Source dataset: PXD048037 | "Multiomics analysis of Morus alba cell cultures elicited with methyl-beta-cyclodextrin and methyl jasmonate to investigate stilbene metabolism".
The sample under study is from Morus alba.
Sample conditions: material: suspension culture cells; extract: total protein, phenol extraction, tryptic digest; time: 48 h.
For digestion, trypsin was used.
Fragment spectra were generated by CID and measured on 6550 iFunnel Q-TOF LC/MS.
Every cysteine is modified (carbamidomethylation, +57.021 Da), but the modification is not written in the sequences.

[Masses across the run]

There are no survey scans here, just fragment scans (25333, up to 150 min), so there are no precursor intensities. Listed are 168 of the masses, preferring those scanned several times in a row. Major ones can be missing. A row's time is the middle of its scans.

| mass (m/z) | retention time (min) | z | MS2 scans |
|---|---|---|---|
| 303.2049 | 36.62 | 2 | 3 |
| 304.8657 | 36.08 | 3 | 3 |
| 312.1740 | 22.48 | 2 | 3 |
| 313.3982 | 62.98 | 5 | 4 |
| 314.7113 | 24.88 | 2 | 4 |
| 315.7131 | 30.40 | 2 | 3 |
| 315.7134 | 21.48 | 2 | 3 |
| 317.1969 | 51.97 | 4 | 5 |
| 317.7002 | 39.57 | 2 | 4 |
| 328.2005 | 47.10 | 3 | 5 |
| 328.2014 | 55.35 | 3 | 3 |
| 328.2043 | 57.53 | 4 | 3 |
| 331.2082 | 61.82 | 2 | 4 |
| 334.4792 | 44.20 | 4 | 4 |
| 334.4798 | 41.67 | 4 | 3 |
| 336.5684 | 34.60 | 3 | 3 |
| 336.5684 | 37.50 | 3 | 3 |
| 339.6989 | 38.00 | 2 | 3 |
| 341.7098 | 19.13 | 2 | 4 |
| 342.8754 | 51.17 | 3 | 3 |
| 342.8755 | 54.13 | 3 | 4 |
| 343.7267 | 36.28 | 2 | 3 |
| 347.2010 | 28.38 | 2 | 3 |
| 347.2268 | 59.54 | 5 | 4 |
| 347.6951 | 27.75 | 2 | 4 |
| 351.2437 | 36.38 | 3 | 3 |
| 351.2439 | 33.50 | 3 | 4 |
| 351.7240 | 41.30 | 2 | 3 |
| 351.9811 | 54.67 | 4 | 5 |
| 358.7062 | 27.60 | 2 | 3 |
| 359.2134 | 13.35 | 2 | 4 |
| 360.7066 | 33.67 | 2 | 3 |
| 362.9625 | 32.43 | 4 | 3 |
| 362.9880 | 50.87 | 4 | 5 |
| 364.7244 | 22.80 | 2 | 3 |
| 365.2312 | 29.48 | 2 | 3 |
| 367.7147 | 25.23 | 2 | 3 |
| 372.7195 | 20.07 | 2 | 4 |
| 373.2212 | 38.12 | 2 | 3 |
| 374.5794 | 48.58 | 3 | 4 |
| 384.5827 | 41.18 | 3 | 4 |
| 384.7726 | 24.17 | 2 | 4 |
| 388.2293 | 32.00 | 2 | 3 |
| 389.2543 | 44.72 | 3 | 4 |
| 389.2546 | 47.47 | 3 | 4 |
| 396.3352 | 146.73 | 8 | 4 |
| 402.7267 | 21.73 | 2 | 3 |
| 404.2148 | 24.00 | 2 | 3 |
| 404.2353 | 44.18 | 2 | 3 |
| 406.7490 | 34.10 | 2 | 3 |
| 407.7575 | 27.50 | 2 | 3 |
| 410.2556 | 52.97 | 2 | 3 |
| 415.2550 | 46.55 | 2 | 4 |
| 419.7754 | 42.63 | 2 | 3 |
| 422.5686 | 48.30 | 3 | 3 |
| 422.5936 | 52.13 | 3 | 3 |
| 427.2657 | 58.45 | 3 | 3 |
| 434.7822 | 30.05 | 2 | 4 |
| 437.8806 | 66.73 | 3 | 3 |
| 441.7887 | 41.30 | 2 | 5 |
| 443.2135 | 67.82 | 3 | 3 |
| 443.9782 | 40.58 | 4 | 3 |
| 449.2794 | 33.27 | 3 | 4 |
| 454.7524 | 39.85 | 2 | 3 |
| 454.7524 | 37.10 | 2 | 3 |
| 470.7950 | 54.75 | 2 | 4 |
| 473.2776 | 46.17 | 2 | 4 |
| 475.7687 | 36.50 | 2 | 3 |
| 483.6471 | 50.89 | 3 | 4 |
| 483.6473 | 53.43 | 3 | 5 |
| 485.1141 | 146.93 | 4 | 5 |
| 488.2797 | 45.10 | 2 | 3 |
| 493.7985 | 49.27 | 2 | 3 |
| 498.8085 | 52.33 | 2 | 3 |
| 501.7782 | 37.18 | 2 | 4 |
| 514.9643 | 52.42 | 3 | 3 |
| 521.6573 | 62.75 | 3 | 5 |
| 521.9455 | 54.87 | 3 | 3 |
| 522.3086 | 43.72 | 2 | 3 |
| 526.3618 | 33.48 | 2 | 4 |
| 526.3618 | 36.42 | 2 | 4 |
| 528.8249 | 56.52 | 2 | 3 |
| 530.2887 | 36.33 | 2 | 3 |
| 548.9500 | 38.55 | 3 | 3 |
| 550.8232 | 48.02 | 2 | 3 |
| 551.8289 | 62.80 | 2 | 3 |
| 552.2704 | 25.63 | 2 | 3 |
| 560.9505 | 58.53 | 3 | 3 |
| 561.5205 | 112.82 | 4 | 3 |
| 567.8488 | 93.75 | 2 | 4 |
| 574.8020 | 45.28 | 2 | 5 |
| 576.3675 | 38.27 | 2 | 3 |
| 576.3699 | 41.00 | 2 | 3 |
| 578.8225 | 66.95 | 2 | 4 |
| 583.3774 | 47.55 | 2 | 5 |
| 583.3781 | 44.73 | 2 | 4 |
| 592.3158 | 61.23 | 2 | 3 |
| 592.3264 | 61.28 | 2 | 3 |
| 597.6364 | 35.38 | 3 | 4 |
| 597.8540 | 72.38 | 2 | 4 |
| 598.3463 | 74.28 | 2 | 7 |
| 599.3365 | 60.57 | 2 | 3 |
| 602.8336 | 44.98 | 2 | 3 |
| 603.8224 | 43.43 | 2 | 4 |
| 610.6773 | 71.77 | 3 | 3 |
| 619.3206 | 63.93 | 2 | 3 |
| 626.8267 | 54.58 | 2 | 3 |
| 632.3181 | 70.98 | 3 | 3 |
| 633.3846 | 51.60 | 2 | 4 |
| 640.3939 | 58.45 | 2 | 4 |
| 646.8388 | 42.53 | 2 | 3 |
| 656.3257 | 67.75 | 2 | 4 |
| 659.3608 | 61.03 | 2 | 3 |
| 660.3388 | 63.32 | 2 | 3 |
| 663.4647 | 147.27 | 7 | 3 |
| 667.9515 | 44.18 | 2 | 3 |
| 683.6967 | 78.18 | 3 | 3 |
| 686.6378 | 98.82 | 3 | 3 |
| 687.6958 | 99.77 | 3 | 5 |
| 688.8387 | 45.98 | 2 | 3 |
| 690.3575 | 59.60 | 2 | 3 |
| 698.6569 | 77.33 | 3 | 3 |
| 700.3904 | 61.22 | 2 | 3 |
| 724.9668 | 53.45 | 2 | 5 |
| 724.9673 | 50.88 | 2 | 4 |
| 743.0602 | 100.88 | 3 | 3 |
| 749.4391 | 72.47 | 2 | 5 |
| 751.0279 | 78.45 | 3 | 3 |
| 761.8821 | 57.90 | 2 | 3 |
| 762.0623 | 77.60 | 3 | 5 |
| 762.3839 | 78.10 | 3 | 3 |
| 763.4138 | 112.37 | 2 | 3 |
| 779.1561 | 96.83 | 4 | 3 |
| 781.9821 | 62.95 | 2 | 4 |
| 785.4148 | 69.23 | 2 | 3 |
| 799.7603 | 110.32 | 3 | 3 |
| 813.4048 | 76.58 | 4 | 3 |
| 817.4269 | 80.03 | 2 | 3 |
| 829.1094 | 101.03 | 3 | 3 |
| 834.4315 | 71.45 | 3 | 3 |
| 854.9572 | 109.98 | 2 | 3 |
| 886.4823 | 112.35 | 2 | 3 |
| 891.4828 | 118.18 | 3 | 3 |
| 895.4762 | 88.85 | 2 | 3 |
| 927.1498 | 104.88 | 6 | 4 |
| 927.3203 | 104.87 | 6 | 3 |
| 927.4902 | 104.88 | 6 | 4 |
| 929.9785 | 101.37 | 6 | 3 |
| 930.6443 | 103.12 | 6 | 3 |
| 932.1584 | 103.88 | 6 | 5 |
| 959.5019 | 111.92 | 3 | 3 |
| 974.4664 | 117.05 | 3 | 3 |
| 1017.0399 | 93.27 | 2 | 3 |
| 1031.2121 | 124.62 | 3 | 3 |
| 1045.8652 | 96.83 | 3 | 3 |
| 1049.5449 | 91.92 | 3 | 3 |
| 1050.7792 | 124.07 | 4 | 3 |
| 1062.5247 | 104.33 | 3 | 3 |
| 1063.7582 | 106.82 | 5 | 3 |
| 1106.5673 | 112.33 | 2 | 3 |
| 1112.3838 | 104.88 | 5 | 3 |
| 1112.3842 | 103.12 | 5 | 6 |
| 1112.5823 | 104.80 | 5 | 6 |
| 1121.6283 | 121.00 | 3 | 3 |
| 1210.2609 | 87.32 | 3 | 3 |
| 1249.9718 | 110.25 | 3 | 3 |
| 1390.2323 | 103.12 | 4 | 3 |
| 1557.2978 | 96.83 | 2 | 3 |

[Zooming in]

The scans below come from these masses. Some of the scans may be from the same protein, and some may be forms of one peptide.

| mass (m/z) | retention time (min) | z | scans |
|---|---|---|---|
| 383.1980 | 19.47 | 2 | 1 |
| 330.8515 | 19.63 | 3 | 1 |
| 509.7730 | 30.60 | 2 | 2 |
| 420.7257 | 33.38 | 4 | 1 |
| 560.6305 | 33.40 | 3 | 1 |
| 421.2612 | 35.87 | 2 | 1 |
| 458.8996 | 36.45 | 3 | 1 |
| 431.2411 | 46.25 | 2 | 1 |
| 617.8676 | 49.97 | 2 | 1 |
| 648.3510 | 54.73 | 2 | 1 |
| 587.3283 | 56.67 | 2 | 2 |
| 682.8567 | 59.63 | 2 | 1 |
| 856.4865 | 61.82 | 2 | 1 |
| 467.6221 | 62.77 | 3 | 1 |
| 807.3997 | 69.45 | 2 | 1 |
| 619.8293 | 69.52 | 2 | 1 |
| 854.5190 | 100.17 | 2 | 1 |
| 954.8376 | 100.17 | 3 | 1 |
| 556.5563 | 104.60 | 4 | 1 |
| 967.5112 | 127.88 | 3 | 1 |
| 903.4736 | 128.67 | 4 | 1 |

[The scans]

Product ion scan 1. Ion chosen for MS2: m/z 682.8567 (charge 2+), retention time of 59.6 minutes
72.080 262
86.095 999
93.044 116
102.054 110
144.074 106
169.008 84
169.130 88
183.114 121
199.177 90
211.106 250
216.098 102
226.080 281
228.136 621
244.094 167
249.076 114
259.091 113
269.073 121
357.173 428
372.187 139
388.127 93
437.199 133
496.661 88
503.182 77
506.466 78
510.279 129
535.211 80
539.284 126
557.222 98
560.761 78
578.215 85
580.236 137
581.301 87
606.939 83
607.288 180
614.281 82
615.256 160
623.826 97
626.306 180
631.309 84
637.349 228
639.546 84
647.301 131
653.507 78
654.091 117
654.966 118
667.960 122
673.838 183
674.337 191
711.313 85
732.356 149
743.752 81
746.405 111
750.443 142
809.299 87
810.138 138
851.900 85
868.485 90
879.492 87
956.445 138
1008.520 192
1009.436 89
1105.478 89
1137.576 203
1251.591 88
Best hit: LNEEEIVEYVK [highly likely]
Peak labels: 72.080 = Imm-V, 86.095 = Imm-L/I, 102.054 = Imm-E, 211.106 = b2-NH3, 216.098 = internal NE-CO, 226.080 = internal NE-H2O, 228.136 = b2, 244.094 = internal NE, 259.091 = internal EE, 357.173 = b3, 560.761 = y9-NH3++, 615.256 = b5, 626.306 = y10++, 637.349 = y5, 673.838 = prec-H2O++, 674.337 = prec-NH3++, 711.313 = b6-NH3, 750.443 = y6, 879.492 = y7, 956.445 = b8, 1008.520 = y8, 1137.576 = y9, 1251.591 = y10

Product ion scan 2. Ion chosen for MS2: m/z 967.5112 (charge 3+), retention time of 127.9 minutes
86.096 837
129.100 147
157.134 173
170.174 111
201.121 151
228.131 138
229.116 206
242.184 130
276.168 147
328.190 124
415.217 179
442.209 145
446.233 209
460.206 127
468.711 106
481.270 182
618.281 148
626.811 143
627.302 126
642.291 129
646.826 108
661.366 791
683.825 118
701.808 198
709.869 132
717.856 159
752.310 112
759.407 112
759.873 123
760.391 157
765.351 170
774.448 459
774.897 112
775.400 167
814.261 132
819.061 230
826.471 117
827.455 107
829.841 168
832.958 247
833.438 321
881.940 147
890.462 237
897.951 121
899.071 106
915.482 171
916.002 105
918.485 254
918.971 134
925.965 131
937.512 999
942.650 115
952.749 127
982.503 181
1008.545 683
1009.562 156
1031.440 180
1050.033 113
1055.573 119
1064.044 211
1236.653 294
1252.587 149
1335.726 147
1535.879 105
Best hit: KFDDGPFFLGQLSLVDIAYIPFIER [highly likely]
Peak labels: 86.096 = Imm-L/I, 201.121 = internal LS, 229.116 = internal DI, 276.168 = b2, 415.217 = internal SLVD, 468.711 = b8-H2O++, 618.281 = b11-NH3++, 626.811 = b11++, 642.291 = b6-H2O, 661.366 = y5, 717.856 = b13-H2O++, 759.407 = y13-H2O++, 774.448 = y6, 774.897 = b14-NH3++, 775.400 = b14-NH3++ iso1, 881.940 = b16-NH3++, 890.462 = b16++, 937.512 = y7, 982.503 = b18++, 1008.545 = y8, 1064.044 = b19++, 1236.653 = y10, 1252.587 = b11, 1335.726 = y11

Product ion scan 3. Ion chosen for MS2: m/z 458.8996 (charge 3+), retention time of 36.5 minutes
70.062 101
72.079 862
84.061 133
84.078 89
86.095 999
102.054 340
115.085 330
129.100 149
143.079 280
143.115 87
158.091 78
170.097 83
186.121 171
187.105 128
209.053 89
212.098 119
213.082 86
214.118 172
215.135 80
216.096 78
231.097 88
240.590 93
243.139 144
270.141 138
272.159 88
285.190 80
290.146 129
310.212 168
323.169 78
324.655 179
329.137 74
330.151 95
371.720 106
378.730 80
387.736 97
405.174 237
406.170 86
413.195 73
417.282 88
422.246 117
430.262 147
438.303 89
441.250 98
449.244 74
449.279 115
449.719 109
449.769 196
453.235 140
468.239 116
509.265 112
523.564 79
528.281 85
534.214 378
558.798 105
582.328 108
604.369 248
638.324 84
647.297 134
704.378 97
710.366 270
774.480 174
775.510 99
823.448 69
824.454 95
Best hit: EEVKIEIEDDR [almost certain]
Peak labels: 72.079 = Imm-V, 86.095 = Imm-L/I, 102.054 = a1, 158.091 = y1-NH3, 231.097 = a2, 290.146 = y2, 405.174 = y3, 468.239 = b4-H2O, 509.265 = y8++, 534.214 = y4, 558.798 = y9++, 647.297 = y5, 710.366 = b6-H2O, 823.448 = b7-H2O, 824.454 = b7-NH3

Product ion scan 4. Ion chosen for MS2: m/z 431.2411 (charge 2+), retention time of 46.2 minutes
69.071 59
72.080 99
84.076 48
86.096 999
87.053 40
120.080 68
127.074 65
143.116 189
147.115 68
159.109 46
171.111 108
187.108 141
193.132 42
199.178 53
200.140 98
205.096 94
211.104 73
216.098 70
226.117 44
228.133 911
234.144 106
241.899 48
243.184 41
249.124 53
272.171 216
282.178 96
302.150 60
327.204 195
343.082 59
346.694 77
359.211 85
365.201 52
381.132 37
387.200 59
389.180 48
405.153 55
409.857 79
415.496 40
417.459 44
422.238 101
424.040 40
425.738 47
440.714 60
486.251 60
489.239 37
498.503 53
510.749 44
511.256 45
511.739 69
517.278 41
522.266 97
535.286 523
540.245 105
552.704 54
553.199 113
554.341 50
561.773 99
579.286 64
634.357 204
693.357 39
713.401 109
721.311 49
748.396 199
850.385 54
Best hit: INVPGFSK [highly likely]
Peak labels: 72.080 = Imm-V, 86.096 = Imm-L/I, 120.080 = Imm-F, 147.115 = y1, 200.140 = a2, 205.096 = internal GF, 211.104 = b2-NH3, 228.133 = b2, 234.144 = y2, 302.150 = internal PGF, 327.204 = b3, 389.180 = internal PGFS, 422.238 = prec-H2O++, 517.278 = y5-H2O, 535.286 = y5, 634.357 = y6, 748.396 = y7

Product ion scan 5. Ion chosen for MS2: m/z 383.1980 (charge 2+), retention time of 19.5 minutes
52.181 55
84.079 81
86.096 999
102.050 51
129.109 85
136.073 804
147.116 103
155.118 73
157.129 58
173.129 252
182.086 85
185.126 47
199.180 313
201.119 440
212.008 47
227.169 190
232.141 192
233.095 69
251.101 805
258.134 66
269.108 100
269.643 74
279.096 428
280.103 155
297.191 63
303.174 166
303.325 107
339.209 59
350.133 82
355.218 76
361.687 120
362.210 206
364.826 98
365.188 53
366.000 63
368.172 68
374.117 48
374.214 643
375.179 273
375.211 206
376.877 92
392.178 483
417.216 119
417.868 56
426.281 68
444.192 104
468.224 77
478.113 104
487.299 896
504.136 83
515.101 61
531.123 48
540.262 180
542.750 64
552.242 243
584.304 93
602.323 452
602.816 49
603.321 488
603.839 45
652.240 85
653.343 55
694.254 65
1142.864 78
Best hit: YDIAAGR [almost certain]
Peak labels: 86.096 = Imm-L/I, 136.073 = Imm-Y, 185.126 = internal IA, 232.141 = y2, 251.101 = a2, 279.096 = b2, 303.174 = y3, 374.214 = y4, 392.178 = b3, 487.299 = y5, 584.304 = y6-H2O, 602.323 = y6

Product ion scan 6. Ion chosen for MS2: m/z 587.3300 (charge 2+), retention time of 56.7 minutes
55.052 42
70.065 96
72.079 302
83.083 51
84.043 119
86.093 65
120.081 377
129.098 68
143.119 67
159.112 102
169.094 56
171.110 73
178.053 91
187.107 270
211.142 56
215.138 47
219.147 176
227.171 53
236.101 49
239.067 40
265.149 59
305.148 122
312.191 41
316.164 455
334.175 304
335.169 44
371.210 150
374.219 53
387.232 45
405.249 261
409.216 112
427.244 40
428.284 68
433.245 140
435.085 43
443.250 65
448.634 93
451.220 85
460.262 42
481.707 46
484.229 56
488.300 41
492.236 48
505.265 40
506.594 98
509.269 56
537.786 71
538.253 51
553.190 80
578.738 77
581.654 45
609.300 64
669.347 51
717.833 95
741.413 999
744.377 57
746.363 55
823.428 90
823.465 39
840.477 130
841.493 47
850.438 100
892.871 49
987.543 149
Best hit: VSFVPADTPLK [more likely than not]
Peak labels: 70.065 = Imm-P, 72.079 = Imm-V, 120.081 = Imm-F, 159.112 = a2, 169.094 = b2-H2O, 187.107 = b2, 211.142 = internal PL, 312.191 = internal TPL, 316.164 = b3-H2O, 334.175 = b3, 371.210 = y7++, 405.249 = a4, 433.245 = b4, 537.786 = y10++, 741.413 = y7, 840.477 = y8, 987.543 = y9

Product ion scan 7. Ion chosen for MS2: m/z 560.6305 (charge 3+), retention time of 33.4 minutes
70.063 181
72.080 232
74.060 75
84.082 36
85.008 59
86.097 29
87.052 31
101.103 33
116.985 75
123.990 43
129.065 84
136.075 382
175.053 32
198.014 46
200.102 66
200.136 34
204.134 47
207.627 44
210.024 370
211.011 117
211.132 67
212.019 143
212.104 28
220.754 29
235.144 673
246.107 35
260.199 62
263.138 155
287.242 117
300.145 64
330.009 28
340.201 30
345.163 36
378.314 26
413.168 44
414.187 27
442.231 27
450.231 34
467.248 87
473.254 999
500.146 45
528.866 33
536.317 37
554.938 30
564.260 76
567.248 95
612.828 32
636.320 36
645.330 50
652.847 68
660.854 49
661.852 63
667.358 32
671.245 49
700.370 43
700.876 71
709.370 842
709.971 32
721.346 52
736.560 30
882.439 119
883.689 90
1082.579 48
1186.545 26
Best hit: VYPPNKVPSLEHDGK [highly likely]
Peak labels: 70.063 = Imm-P, 72.080 = Imm-V, 74.060 = y1++, 84.082 = Imm-K-NH3, 86.097 = Imm-L/I, 136.075 = Imm-Y, 204.134 = y2, 212.104 = internal PN, 235.144 = a2, 263.138 = b2, 473.254 = y13+++, 536.317 = internal PPNKV, 567.248 = y5-H2O, 612.828 = b11++, 660.854 = y12++, 700.370 = y13-H2O++, 700.876 = y13-H2O++ iso1, 709.370 = y13++, 882.439 = y8

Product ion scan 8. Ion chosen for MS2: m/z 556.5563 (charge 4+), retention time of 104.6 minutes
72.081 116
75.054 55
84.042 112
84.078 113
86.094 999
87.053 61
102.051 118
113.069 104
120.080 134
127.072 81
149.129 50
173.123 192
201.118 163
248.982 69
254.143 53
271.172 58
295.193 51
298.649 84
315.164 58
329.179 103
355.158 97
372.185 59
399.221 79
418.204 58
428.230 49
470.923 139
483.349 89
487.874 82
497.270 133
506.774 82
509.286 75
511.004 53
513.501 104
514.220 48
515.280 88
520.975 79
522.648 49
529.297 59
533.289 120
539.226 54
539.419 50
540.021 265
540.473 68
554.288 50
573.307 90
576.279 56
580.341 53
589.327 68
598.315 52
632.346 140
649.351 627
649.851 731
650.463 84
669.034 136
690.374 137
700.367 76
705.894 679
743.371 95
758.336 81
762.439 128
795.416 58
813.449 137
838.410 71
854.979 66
Best hit: SLQSVGQIIGEVLRPLDNER [highly likely]
Peak labels: 72.081 = Imm-V, 86.094 = Imm-L/I, 329.179 = b3, 372.185 = y6++, 399.221 = internal IGEV, 418.204 = y3, 470.923 = y12+++, 497.270 = b5-H2O, 506.774 = y8++, 515.280 = b5, 554.288 = b6-H2O, 632.346 = y17+++, 649.351 = y11++, 649.851 = y11++ iso1, 700.367 = b7, 705.894 = y12++, 743.371 = y6, 762.439 = y13++, 813.449 = b8, 854.979 = y15++

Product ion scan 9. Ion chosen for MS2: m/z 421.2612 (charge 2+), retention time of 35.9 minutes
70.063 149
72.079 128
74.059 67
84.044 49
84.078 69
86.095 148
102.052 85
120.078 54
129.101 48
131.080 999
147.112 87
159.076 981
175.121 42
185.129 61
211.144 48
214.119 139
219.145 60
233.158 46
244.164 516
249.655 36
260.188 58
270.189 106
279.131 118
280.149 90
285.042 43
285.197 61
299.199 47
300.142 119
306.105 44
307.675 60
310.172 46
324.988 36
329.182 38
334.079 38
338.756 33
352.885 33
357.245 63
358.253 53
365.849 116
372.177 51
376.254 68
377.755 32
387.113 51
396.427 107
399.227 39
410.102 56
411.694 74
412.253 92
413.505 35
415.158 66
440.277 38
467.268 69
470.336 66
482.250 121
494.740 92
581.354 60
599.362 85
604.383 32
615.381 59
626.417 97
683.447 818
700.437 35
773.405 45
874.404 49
Best hit: SAGGVLLPK [almost certain]
Peak labels: 70.063 = Imm-P, 72.079 = Imm-V, 86.095 = Imm-L/I, 129.101 = y1-H2O, 131.080 = a2, 147.112 = y1, 159.076 = b2, 211.144 = internal LP, 214.119 = internal GGV, 244.164 = y2, 357.245 = y3, 412.253 = prec-H2O++, 467.268 = b6-H2O, 470.336 = y4, 626.417 = y6, 683.447 = y7

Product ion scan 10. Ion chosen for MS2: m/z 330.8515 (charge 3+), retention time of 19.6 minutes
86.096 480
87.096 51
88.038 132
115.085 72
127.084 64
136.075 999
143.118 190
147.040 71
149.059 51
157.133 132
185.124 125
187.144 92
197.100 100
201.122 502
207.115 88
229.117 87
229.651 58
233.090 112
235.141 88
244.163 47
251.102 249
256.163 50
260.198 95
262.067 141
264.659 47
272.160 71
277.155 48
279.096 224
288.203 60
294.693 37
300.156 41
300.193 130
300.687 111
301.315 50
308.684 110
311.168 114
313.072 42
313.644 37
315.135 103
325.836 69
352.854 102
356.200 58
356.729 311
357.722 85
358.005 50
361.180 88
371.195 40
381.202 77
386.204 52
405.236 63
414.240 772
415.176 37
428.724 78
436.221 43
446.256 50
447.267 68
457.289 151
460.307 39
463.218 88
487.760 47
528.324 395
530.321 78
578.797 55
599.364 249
Against scan 5, this peptide measures about 225.15 Da heavier. Recurring here: scan 5's b2. Moved by the same mass: that scan's y2 to 457.289 (y4 here), y3 to 528.324 (y5 here), y4 to 599.364 (y6 here).
Best hit: YDIAAGRPK [almost certain]
Peak labels: 86.096 = Imm-L/I, 88.038 = Imm-D, 136.075 = Imm-Y, 201.122 = internal DI-CO, 229.117 = internal DI, 244.163 = y2, 251.102 = a2, 256.163 = internal IAA, 279.096 = b2, 300.156 = internal DIA, 356.729 = y7++, 371.195 = internal DIAA, 405.236 = y8-H2O++, 414.240 = y8++, 457.289 = y4, 463.218 = b4, 528.324 = y5, 599.364 = y6

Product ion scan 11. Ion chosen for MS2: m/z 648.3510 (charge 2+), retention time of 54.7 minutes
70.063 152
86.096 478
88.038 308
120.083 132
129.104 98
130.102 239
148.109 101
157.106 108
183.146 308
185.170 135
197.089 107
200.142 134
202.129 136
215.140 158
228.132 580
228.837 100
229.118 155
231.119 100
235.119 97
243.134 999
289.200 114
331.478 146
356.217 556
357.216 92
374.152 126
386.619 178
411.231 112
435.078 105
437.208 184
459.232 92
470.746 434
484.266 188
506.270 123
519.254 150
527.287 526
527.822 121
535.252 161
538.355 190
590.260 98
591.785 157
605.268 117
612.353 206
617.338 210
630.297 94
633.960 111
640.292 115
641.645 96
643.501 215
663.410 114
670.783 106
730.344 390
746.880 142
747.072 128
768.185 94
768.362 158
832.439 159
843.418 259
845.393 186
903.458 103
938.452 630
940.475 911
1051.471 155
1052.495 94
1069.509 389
Best hit: IEIPLPNEQSR [almost certain]
Peak labels: 70.063 = Imm-P, 86.096 = Imm-L/I, 215.140 = a2, 243.134 = b2, 356.217 = b3, 470.746 = y8++, 519.254 = y4, 527.287 = y9++, 663.410 = b6, 730.344 = y6, 843.418 = y7, 940.475 = y8

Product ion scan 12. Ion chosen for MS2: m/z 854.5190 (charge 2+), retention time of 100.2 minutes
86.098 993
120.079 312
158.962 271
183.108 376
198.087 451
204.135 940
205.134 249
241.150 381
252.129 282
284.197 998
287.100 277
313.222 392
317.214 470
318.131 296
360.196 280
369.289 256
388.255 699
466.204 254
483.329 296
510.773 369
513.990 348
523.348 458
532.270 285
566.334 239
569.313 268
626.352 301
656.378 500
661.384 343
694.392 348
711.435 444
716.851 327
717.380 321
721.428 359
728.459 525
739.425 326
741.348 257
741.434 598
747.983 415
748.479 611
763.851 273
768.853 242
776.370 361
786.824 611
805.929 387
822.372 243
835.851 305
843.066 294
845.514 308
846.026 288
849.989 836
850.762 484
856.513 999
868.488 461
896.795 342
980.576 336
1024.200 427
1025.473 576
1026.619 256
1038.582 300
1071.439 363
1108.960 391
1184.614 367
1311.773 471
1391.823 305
Best hit: ILGLGDLGIQGIGIAIGK [almost certain]
Peak labels: 86.098 = Imm-L/I, 204.135 = y2, 284.197 = b3, 317.214 = y3, 388.255 = y4, 656.378 = y14++, 711.435 = y8-NH3, 721.428 = b8-H2O, 728.459 = y8, 739.425 = b8, 741.434 = y16++, 845.514 = prec-H2O++, 856.513 = y9, 980.576 = b10, 1026.619 = y11, 1311.773 = y14, 1391.823 = b15

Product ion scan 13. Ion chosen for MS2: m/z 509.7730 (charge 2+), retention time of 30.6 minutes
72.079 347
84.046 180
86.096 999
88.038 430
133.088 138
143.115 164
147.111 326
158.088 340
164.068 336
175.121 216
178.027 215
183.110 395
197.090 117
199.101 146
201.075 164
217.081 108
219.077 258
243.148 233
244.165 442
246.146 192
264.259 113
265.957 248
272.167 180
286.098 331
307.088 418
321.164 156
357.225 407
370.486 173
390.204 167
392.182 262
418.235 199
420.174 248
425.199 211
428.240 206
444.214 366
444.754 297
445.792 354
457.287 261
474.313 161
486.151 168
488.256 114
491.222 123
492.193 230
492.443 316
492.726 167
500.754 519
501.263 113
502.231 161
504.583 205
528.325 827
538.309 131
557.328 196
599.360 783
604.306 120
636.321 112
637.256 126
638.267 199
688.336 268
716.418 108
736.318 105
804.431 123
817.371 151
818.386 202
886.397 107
Against scan 10, the neutral mass is about 28.00 Da heavier. Recurring here: scan 10's y2, y4, y5 and y6. Moved by the same mass: that scan's b2 to 307.088, b4 to 491.222.
Best hit: [Formyl]-YDIAAGRPK [more likely than not]
Peak labels: 86.096 = Imm-L/I, 88.038 = Imm-D, 147.111 = y1, 164.068 = a1, 244.165 = y2, 307.088 = b2, 392.182 = a3, 420.174 = b3, 457.287 = y4, 491.222 = b4, 501.263 = prec-NH3++, 528.325 = y5, 599.360 = y6

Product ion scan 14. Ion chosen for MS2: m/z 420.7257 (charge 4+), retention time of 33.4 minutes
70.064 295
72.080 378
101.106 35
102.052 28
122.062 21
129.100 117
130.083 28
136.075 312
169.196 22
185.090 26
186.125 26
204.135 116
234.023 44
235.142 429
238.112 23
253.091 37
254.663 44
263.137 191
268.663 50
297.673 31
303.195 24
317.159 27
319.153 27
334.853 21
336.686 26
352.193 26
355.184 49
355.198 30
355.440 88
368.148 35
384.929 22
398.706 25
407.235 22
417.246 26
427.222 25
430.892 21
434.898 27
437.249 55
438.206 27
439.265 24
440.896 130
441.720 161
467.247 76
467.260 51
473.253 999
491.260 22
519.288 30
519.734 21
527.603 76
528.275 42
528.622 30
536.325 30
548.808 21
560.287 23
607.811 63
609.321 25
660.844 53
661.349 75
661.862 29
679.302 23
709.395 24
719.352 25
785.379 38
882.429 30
The same neutral mass as scan 7, at another charge and at about the same time. Recurring here: that scan's b2, y2, y8, y12++ and y13+++.
Best hit: VYPPNKVPSLEHDGK [almost certain]
Peak labels: 70.064 = Imm-P, 72.080 = Imm-V, 101.106 = Imm-K, 136.075 = Imm-Y, 185.090 = internal PS, 186.125 = y2-H2O, 204.135 = y2, 235.142 = a2, 253.091 = internal HD, 263.137 = b2, 437.249 = internal PPNK, 438.206 = y4-H2O, 439.265 = internal PNKV, 440.896 = y12+++, 441.720 = y8++, 473.253 = y13+++, 491.260 = y9++, 527.603 = y14+++, 660.844 = y12++, 661.349 = y12++ iso1, 679.302 = internal PSLEHD, 785.379 = y7, 882.429 = y8

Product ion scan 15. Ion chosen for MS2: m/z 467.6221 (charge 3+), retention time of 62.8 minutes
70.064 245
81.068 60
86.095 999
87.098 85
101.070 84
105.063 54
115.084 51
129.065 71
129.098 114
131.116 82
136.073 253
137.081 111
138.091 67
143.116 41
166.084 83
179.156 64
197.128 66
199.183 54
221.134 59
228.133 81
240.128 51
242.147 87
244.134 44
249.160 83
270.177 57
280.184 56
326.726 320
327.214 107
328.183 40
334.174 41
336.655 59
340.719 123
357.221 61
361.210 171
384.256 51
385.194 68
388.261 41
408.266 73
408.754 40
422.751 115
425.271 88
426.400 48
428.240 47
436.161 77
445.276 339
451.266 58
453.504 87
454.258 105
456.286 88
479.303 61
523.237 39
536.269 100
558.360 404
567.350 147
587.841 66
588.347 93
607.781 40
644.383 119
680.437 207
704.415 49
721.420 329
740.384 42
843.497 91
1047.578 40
Best hit: LLKDPLYLGLQK [almost certain]
Peak labels: 70.064 = Imm-P, 86.095 = Imm-L/I, 87.098 = Imm-L/I iso1, 101.070 = Imm-Q, 138.091 = y2++, 199.183 = a2, 242.147 = internal LQ, 334.174 = internal YLG, 340.719 = b6++, 361.210 = y6++, 388.261 = y3, 445.276 = y4, 558.360 = y5, 567.350 = b5, 587.841 = y10++, 588.347 = y10++ iso1, 644.383 = y11++, 680.437 = b6, 721.420 = y6, 843.497 = b7

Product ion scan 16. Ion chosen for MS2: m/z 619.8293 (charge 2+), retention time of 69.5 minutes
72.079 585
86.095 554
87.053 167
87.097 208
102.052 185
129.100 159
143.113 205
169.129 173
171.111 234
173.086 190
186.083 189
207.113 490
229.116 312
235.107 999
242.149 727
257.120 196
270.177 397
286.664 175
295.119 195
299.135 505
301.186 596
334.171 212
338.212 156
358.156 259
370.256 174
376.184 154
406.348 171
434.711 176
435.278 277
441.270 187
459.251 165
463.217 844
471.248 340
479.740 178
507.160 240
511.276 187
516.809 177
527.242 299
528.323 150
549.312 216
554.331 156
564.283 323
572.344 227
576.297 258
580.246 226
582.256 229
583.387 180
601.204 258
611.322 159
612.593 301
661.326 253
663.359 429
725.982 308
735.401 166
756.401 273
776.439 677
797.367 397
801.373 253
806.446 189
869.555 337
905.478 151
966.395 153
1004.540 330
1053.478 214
Best hit: SFVEIVFQNR [almost certain]
Peak labels: 72.079 = Imm-V, 86.095 = Imm-L/I, 87.053 = Imm-N, 207.113 = a2, 235.107 = b2, 334.171 = b3, 376.184 = internal FVE, 441.270 = internal VEIV, 463.217 = b4, 564.283 = y4, 576.297 = b5, 611.322 = prec-NH3++, 663.359 = y5, 776.439 = y6, 905.478 = y7, 1004.540 = y8

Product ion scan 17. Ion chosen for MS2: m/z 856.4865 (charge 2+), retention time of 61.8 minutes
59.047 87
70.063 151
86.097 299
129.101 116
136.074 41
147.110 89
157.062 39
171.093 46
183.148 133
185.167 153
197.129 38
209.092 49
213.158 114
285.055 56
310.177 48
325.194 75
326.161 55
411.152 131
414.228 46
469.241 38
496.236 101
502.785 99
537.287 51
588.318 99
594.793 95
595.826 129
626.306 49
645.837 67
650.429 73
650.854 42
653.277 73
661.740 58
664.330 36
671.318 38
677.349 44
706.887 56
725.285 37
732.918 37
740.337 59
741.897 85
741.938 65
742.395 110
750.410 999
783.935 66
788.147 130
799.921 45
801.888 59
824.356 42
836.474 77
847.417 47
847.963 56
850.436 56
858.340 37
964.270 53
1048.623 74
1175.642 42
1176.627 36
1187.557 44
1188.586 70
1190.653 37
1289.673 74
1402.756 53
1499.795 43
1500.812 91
Best hit: LVPINLQNRPAWYK [almost certain]
Peak labels: 70.063 = Imm-P, 86.097 = Imm-L/I, 129.101 = y1-H2O, 136.074 = Imm-Y, 147.110 = y1, 185.167 = a2, 197.129 = internal VP, 213.158 = b2, 310.177 = y2, 588.318 = y9++, 650.429 = b6, 741.897 = y12-NH3++, 742.395 = y12-NH3++ iso1, 750.410 = y12++, 847.963 = prec-NH3++, 1048.623 = b9, 1175.642 = y9, 1289.673 = y10, 1402.756 = y11, 1499.795 = y12

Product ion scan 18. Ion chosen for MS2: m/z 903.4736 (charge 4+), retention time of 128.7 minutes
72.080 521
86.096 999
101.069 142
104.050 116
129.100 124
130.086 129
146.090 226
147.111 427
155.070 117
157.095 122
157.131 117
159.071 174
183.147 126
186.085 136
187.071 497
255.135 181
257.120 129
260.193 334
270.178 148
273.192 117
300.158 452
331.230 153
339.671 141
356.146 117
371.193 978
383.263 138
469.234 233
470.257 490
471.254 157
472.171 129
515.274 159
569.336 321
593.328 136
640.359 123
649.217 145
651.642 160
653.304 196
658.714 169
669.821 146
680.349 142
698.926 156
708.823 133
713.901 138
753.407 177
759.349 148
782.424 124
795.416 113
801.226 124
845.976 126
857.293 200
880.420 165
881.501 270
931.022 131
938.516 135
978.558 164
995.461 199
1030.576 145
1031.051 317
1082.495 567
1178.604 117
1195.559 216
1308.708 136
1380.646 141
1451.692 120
Best hit: DALAVVAEVVNQVKPEEIVGVAGQLSDAESMMALK [almost certain]
Peak labels: 72.080 = Imm-V, 86.096 = Imm-L/I, 101.069 = Imm-Q, 104.050 = Imm-M, 129.100 = y1-H2O, 130.086 = y1-NH3, 147.111 = y1, 157.095 = internal VG, 186.085 = internal GQ, 187.071 = b2, 260.193 = y2, 270.178 = internal AVV, 300.158 = b3, 331.230 = y3, 356.146 = internal PEE, 371.193 = b4, 383.263 = internal LAVV, 470.257 = b5, 569.336 = b6, 640.359 = b7, 653.304 = y12-H2O++, 680.349 = y6, 880.420 = y8, 995.461 = y9, 1031.051 = b20++, 1082.495 = y10, 1195.559 = y11, 1308.708 = b13, 1380.646 = y13, 1451.692 = y14

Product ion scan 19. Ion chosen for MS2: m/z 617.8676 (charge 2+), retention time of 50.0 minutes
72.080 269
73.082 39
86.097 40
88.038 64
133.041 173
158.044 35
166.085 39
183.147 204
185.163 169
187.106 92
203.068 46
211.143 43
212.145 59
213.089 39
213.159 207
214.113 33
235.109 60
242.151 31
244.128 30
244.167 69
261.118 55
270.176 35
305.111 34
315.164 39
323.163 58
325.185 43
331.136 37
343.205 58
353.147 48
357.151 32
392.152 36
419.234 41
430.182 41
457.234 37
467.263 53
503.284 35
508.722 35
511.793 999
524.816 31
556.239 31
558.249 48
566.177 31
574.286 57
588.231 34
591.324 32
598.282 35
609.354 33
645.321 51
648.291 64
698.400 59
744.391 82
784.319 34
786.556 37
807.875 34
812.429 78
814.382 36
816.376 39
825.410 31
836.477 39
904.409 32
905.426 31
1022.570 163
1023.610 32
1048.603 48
Against scan 17, the neutral mass is about 477.24 Da lighter. Shared peaks include scan 17's b2. Shifted by that mass, divided by the ion's charge: scan 17's y9 to 698.400 (y6 here), y10 to 812.429 (y7 here), y12 to 1022.570 (y9 here), y12++ to 511.793 (y9++ here).
Best hit: LVPINLQNRPA [highly likely]
Peak labels: 72.080 = Imm-V, 73.082 = Imm-V iso1, 86.097 = Imm-L/I, 183.147 = internal PI-CO, 185.163 = a2, 187.106 = y2, 211.143 = internal PI, 213.159 = b2, 242.151 = internal LQ, 325.185 = internal PIN, 343.205 = y3, 503.284 = y9-NH3++, 511.793 = y9++, 524.816 = b9++, 609.354 = prec-NH3++, 698.400 = y6, 812.429 = y7, 1022.570 = y9

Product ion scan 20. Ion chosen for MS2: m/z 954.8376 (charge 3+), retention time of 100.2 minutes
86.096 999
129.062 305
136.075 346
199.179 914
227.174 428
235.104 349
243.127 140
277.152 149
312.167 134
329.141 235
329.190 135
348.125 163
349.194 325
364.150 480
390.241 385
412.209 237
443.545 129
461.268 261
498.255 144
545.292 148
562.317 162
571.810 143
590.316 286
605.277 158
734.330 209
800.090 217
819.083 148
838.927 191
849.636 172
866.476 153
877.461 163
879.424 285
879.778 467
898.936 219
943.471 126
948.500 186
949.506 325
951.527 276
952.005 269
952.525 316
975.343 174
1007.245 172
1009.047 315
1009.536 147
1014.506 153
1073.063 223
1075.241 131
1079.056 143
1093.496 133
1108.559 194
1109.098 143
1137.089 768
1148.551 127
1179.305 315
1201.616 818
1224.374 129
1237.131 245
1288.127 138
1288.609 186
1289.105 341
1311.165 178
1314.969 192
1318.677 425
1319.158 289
Best hit: LIYAEGAENGLEFTIVRPFNWIGPR [highly likely]
Peak labels: 86.096 = Imm-L/I, 136.075 = Imm-Y, 199.179 = a2, 227.174 = b2, 277.152 = internal IY, 312.167 = y3-NH3, 329.190 = y3, 364.150 = internal YAE, 390.241 = b3, 461.268 = b4, 571.810 = y9++, 590.316 = b5, 866.476 = y14++, 943.471 = b9-H2O, 951.527 = y16++, 1073.063 = y18++, 1137.089 = y20++, 1201.616 = y21++, 1237.131 = y22++, 1318.677 = y23++

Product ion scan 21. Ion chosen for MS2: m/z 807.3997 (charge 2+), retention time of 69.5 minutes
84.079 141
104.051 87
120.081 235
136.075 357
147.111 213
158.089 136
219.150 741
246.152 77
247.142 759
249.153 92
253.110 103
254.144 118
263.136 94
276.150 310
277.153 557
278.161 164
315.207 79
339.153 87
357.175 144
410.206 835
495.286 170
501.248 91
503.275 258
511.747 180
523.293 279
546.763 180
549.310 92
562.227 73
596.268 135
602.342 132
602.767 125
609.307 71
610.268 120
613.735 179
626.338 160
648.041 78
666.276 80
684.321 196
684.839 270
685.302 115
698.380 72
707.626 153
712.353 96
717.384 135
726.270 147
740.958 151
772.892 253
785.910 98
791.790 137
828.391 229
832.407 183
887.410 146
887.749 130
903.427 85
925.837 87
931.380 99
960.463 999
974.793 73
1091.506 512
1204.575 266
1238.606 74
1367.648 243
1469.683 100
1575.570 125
Best hit: FVYLMGADDVNLEK [almost certain]
Peak labels: 84.079 = Imm-K-NH3, 104.051 = Imm-M, 120.081 = Imm-F, 136.075 = Imm-Y, 147.111 = y1, 219.150 = a2, 247.142 = b2, 263.136 = internal VY, 276.150 = y2, 277.153 = internal YL, 357.175 = internal NLE, 410.206 = b3, 503.275 = y4, 523.293 = b4, 602.342 = y5, 684.321 = y12++, 717.384 = y6, 832.407 = y7, 903.427 = y8, 960.463 = y9, 1091.506 = y10, 1204.575 = y11, 1367.648 = y12

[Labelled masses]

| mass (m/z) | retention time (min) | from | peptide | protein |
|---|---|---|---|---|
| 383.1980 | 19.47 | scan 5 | YDIAAGR | glutathione transferase (W9QWL1) |
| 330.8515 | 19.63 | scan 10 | YDIAAGRPK | glutathione transferase (W9QWL1) |
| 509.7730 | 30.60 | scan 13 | [Formyl]-YDIAAGRPK (uncertain) | glutathione transferase (W9QWL1), if the peptide is right |
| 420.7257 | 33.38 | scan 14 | VYPPNKVPSLEHDGK | glutathione transferase (W9QWL1) |
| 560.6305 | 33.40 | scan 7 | VYPPNKVPSLEHDGK | glutathione transferase (W9QWL1) |
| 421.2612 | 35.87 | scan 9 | SAGGVLLPK | 10 kDa chaperonin (W9QU16) |
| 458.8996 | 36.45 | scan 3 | EEVKIEIEDDR | SHSP domain-containing protein (W9R7P7) |
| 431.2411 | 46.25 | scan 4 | INVPGFSK | SHSP domain-containing protein (W9RRW7) |
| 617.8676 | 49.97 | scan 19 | LVPINLQNRPA | glutathione transferase (W9QWL1) |
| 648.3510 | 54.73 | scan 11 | IEIPLPNEQSR | 26S protease regulatory subunit S10B-B-like protein (W9S5D2) |
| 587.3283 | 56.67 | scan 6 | VSFVPADTPLK (uncertain) | L-ascorbate oxidase-like protein (W9RW65), if the peptide is right |
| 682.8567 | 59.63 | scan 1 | LNEEEIVEYVK | Malic enzyme (W9RFX4) |
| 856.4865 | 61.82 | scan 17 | LVPINLQNRPAWYK | glutathione transferase (W9QWL1) |
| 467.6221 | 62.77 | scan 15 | LLKDPLYLGLQK | Malic enzyme (W9RFX4) |
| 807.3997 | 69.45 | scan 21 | FVYLMGADDVNLEK | NADH dehydrogenase [ubiquinone] iron-sulfur protein 1 (W9RU22) |
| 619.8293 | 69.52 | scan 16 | SFVEIVFQNR | L-ascorbate oxidase-like protein (W9RW65) |
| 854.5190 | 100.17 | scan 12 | ILGLGDLGIQGIGIAIGK | Malic enzyme (W9RFX4) |
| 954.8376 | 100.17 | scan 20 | LIYAEGAENGLEFTIVRPFNWIGPR | UDP-glucuronate decarboxylase (W9RBY6) |
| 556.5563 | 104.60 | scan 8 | SLQSVGQIIGEVLRPLDNER | 26S protease regulatory subunit S10B-B-like protein (W9S5D2) |
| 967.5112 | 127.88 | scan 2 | KFDDGPFFLGQLSLVDIAYIPFIER | glutathione transferase (W9QWL1) |
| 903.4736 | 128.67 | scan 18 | DALAVVAEVVNQVKPEEIVGVAGQLSDAESMMALK | NADH dehydrogenase [ubiquinone] iron-sulfur protein 1 (W9RU22) |

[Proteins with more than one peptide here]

- Scans 1, 12 and 15: 3 peptides of Malic enzyme (L484_023897, W9RFX4, Morus notabilis). These scans cover residues 232-249, 278-289 and 632-642 of its 658 residues.
- Scans 2, 5, 7, 10, 14, 17 and 19: 6 peptides of glutathione transferase (L484_005714, W9QWL1, Morus notabilis). These scans cover residues 58-71, 74-88, 170-194 and 205-213 of its 418 residues. Scan 13 may belong here too.
- Scans 8 and 11: 2 peptides of 26S protease regulatory subunit S10B-B-like protein (L484_000876, W9S5D2, Morus notabilis). These scans cover residues 55-74 and 305-315 of its 399 residues.
- Scans 18 and 21: 2 peptides of NADH dehydrogenase [ubiquinone] iron-sulfur protein 1 (L484_004948, W9RU22, Morus notabilis). These scans cover residues 367-401 and 584-597 of its 749 residues.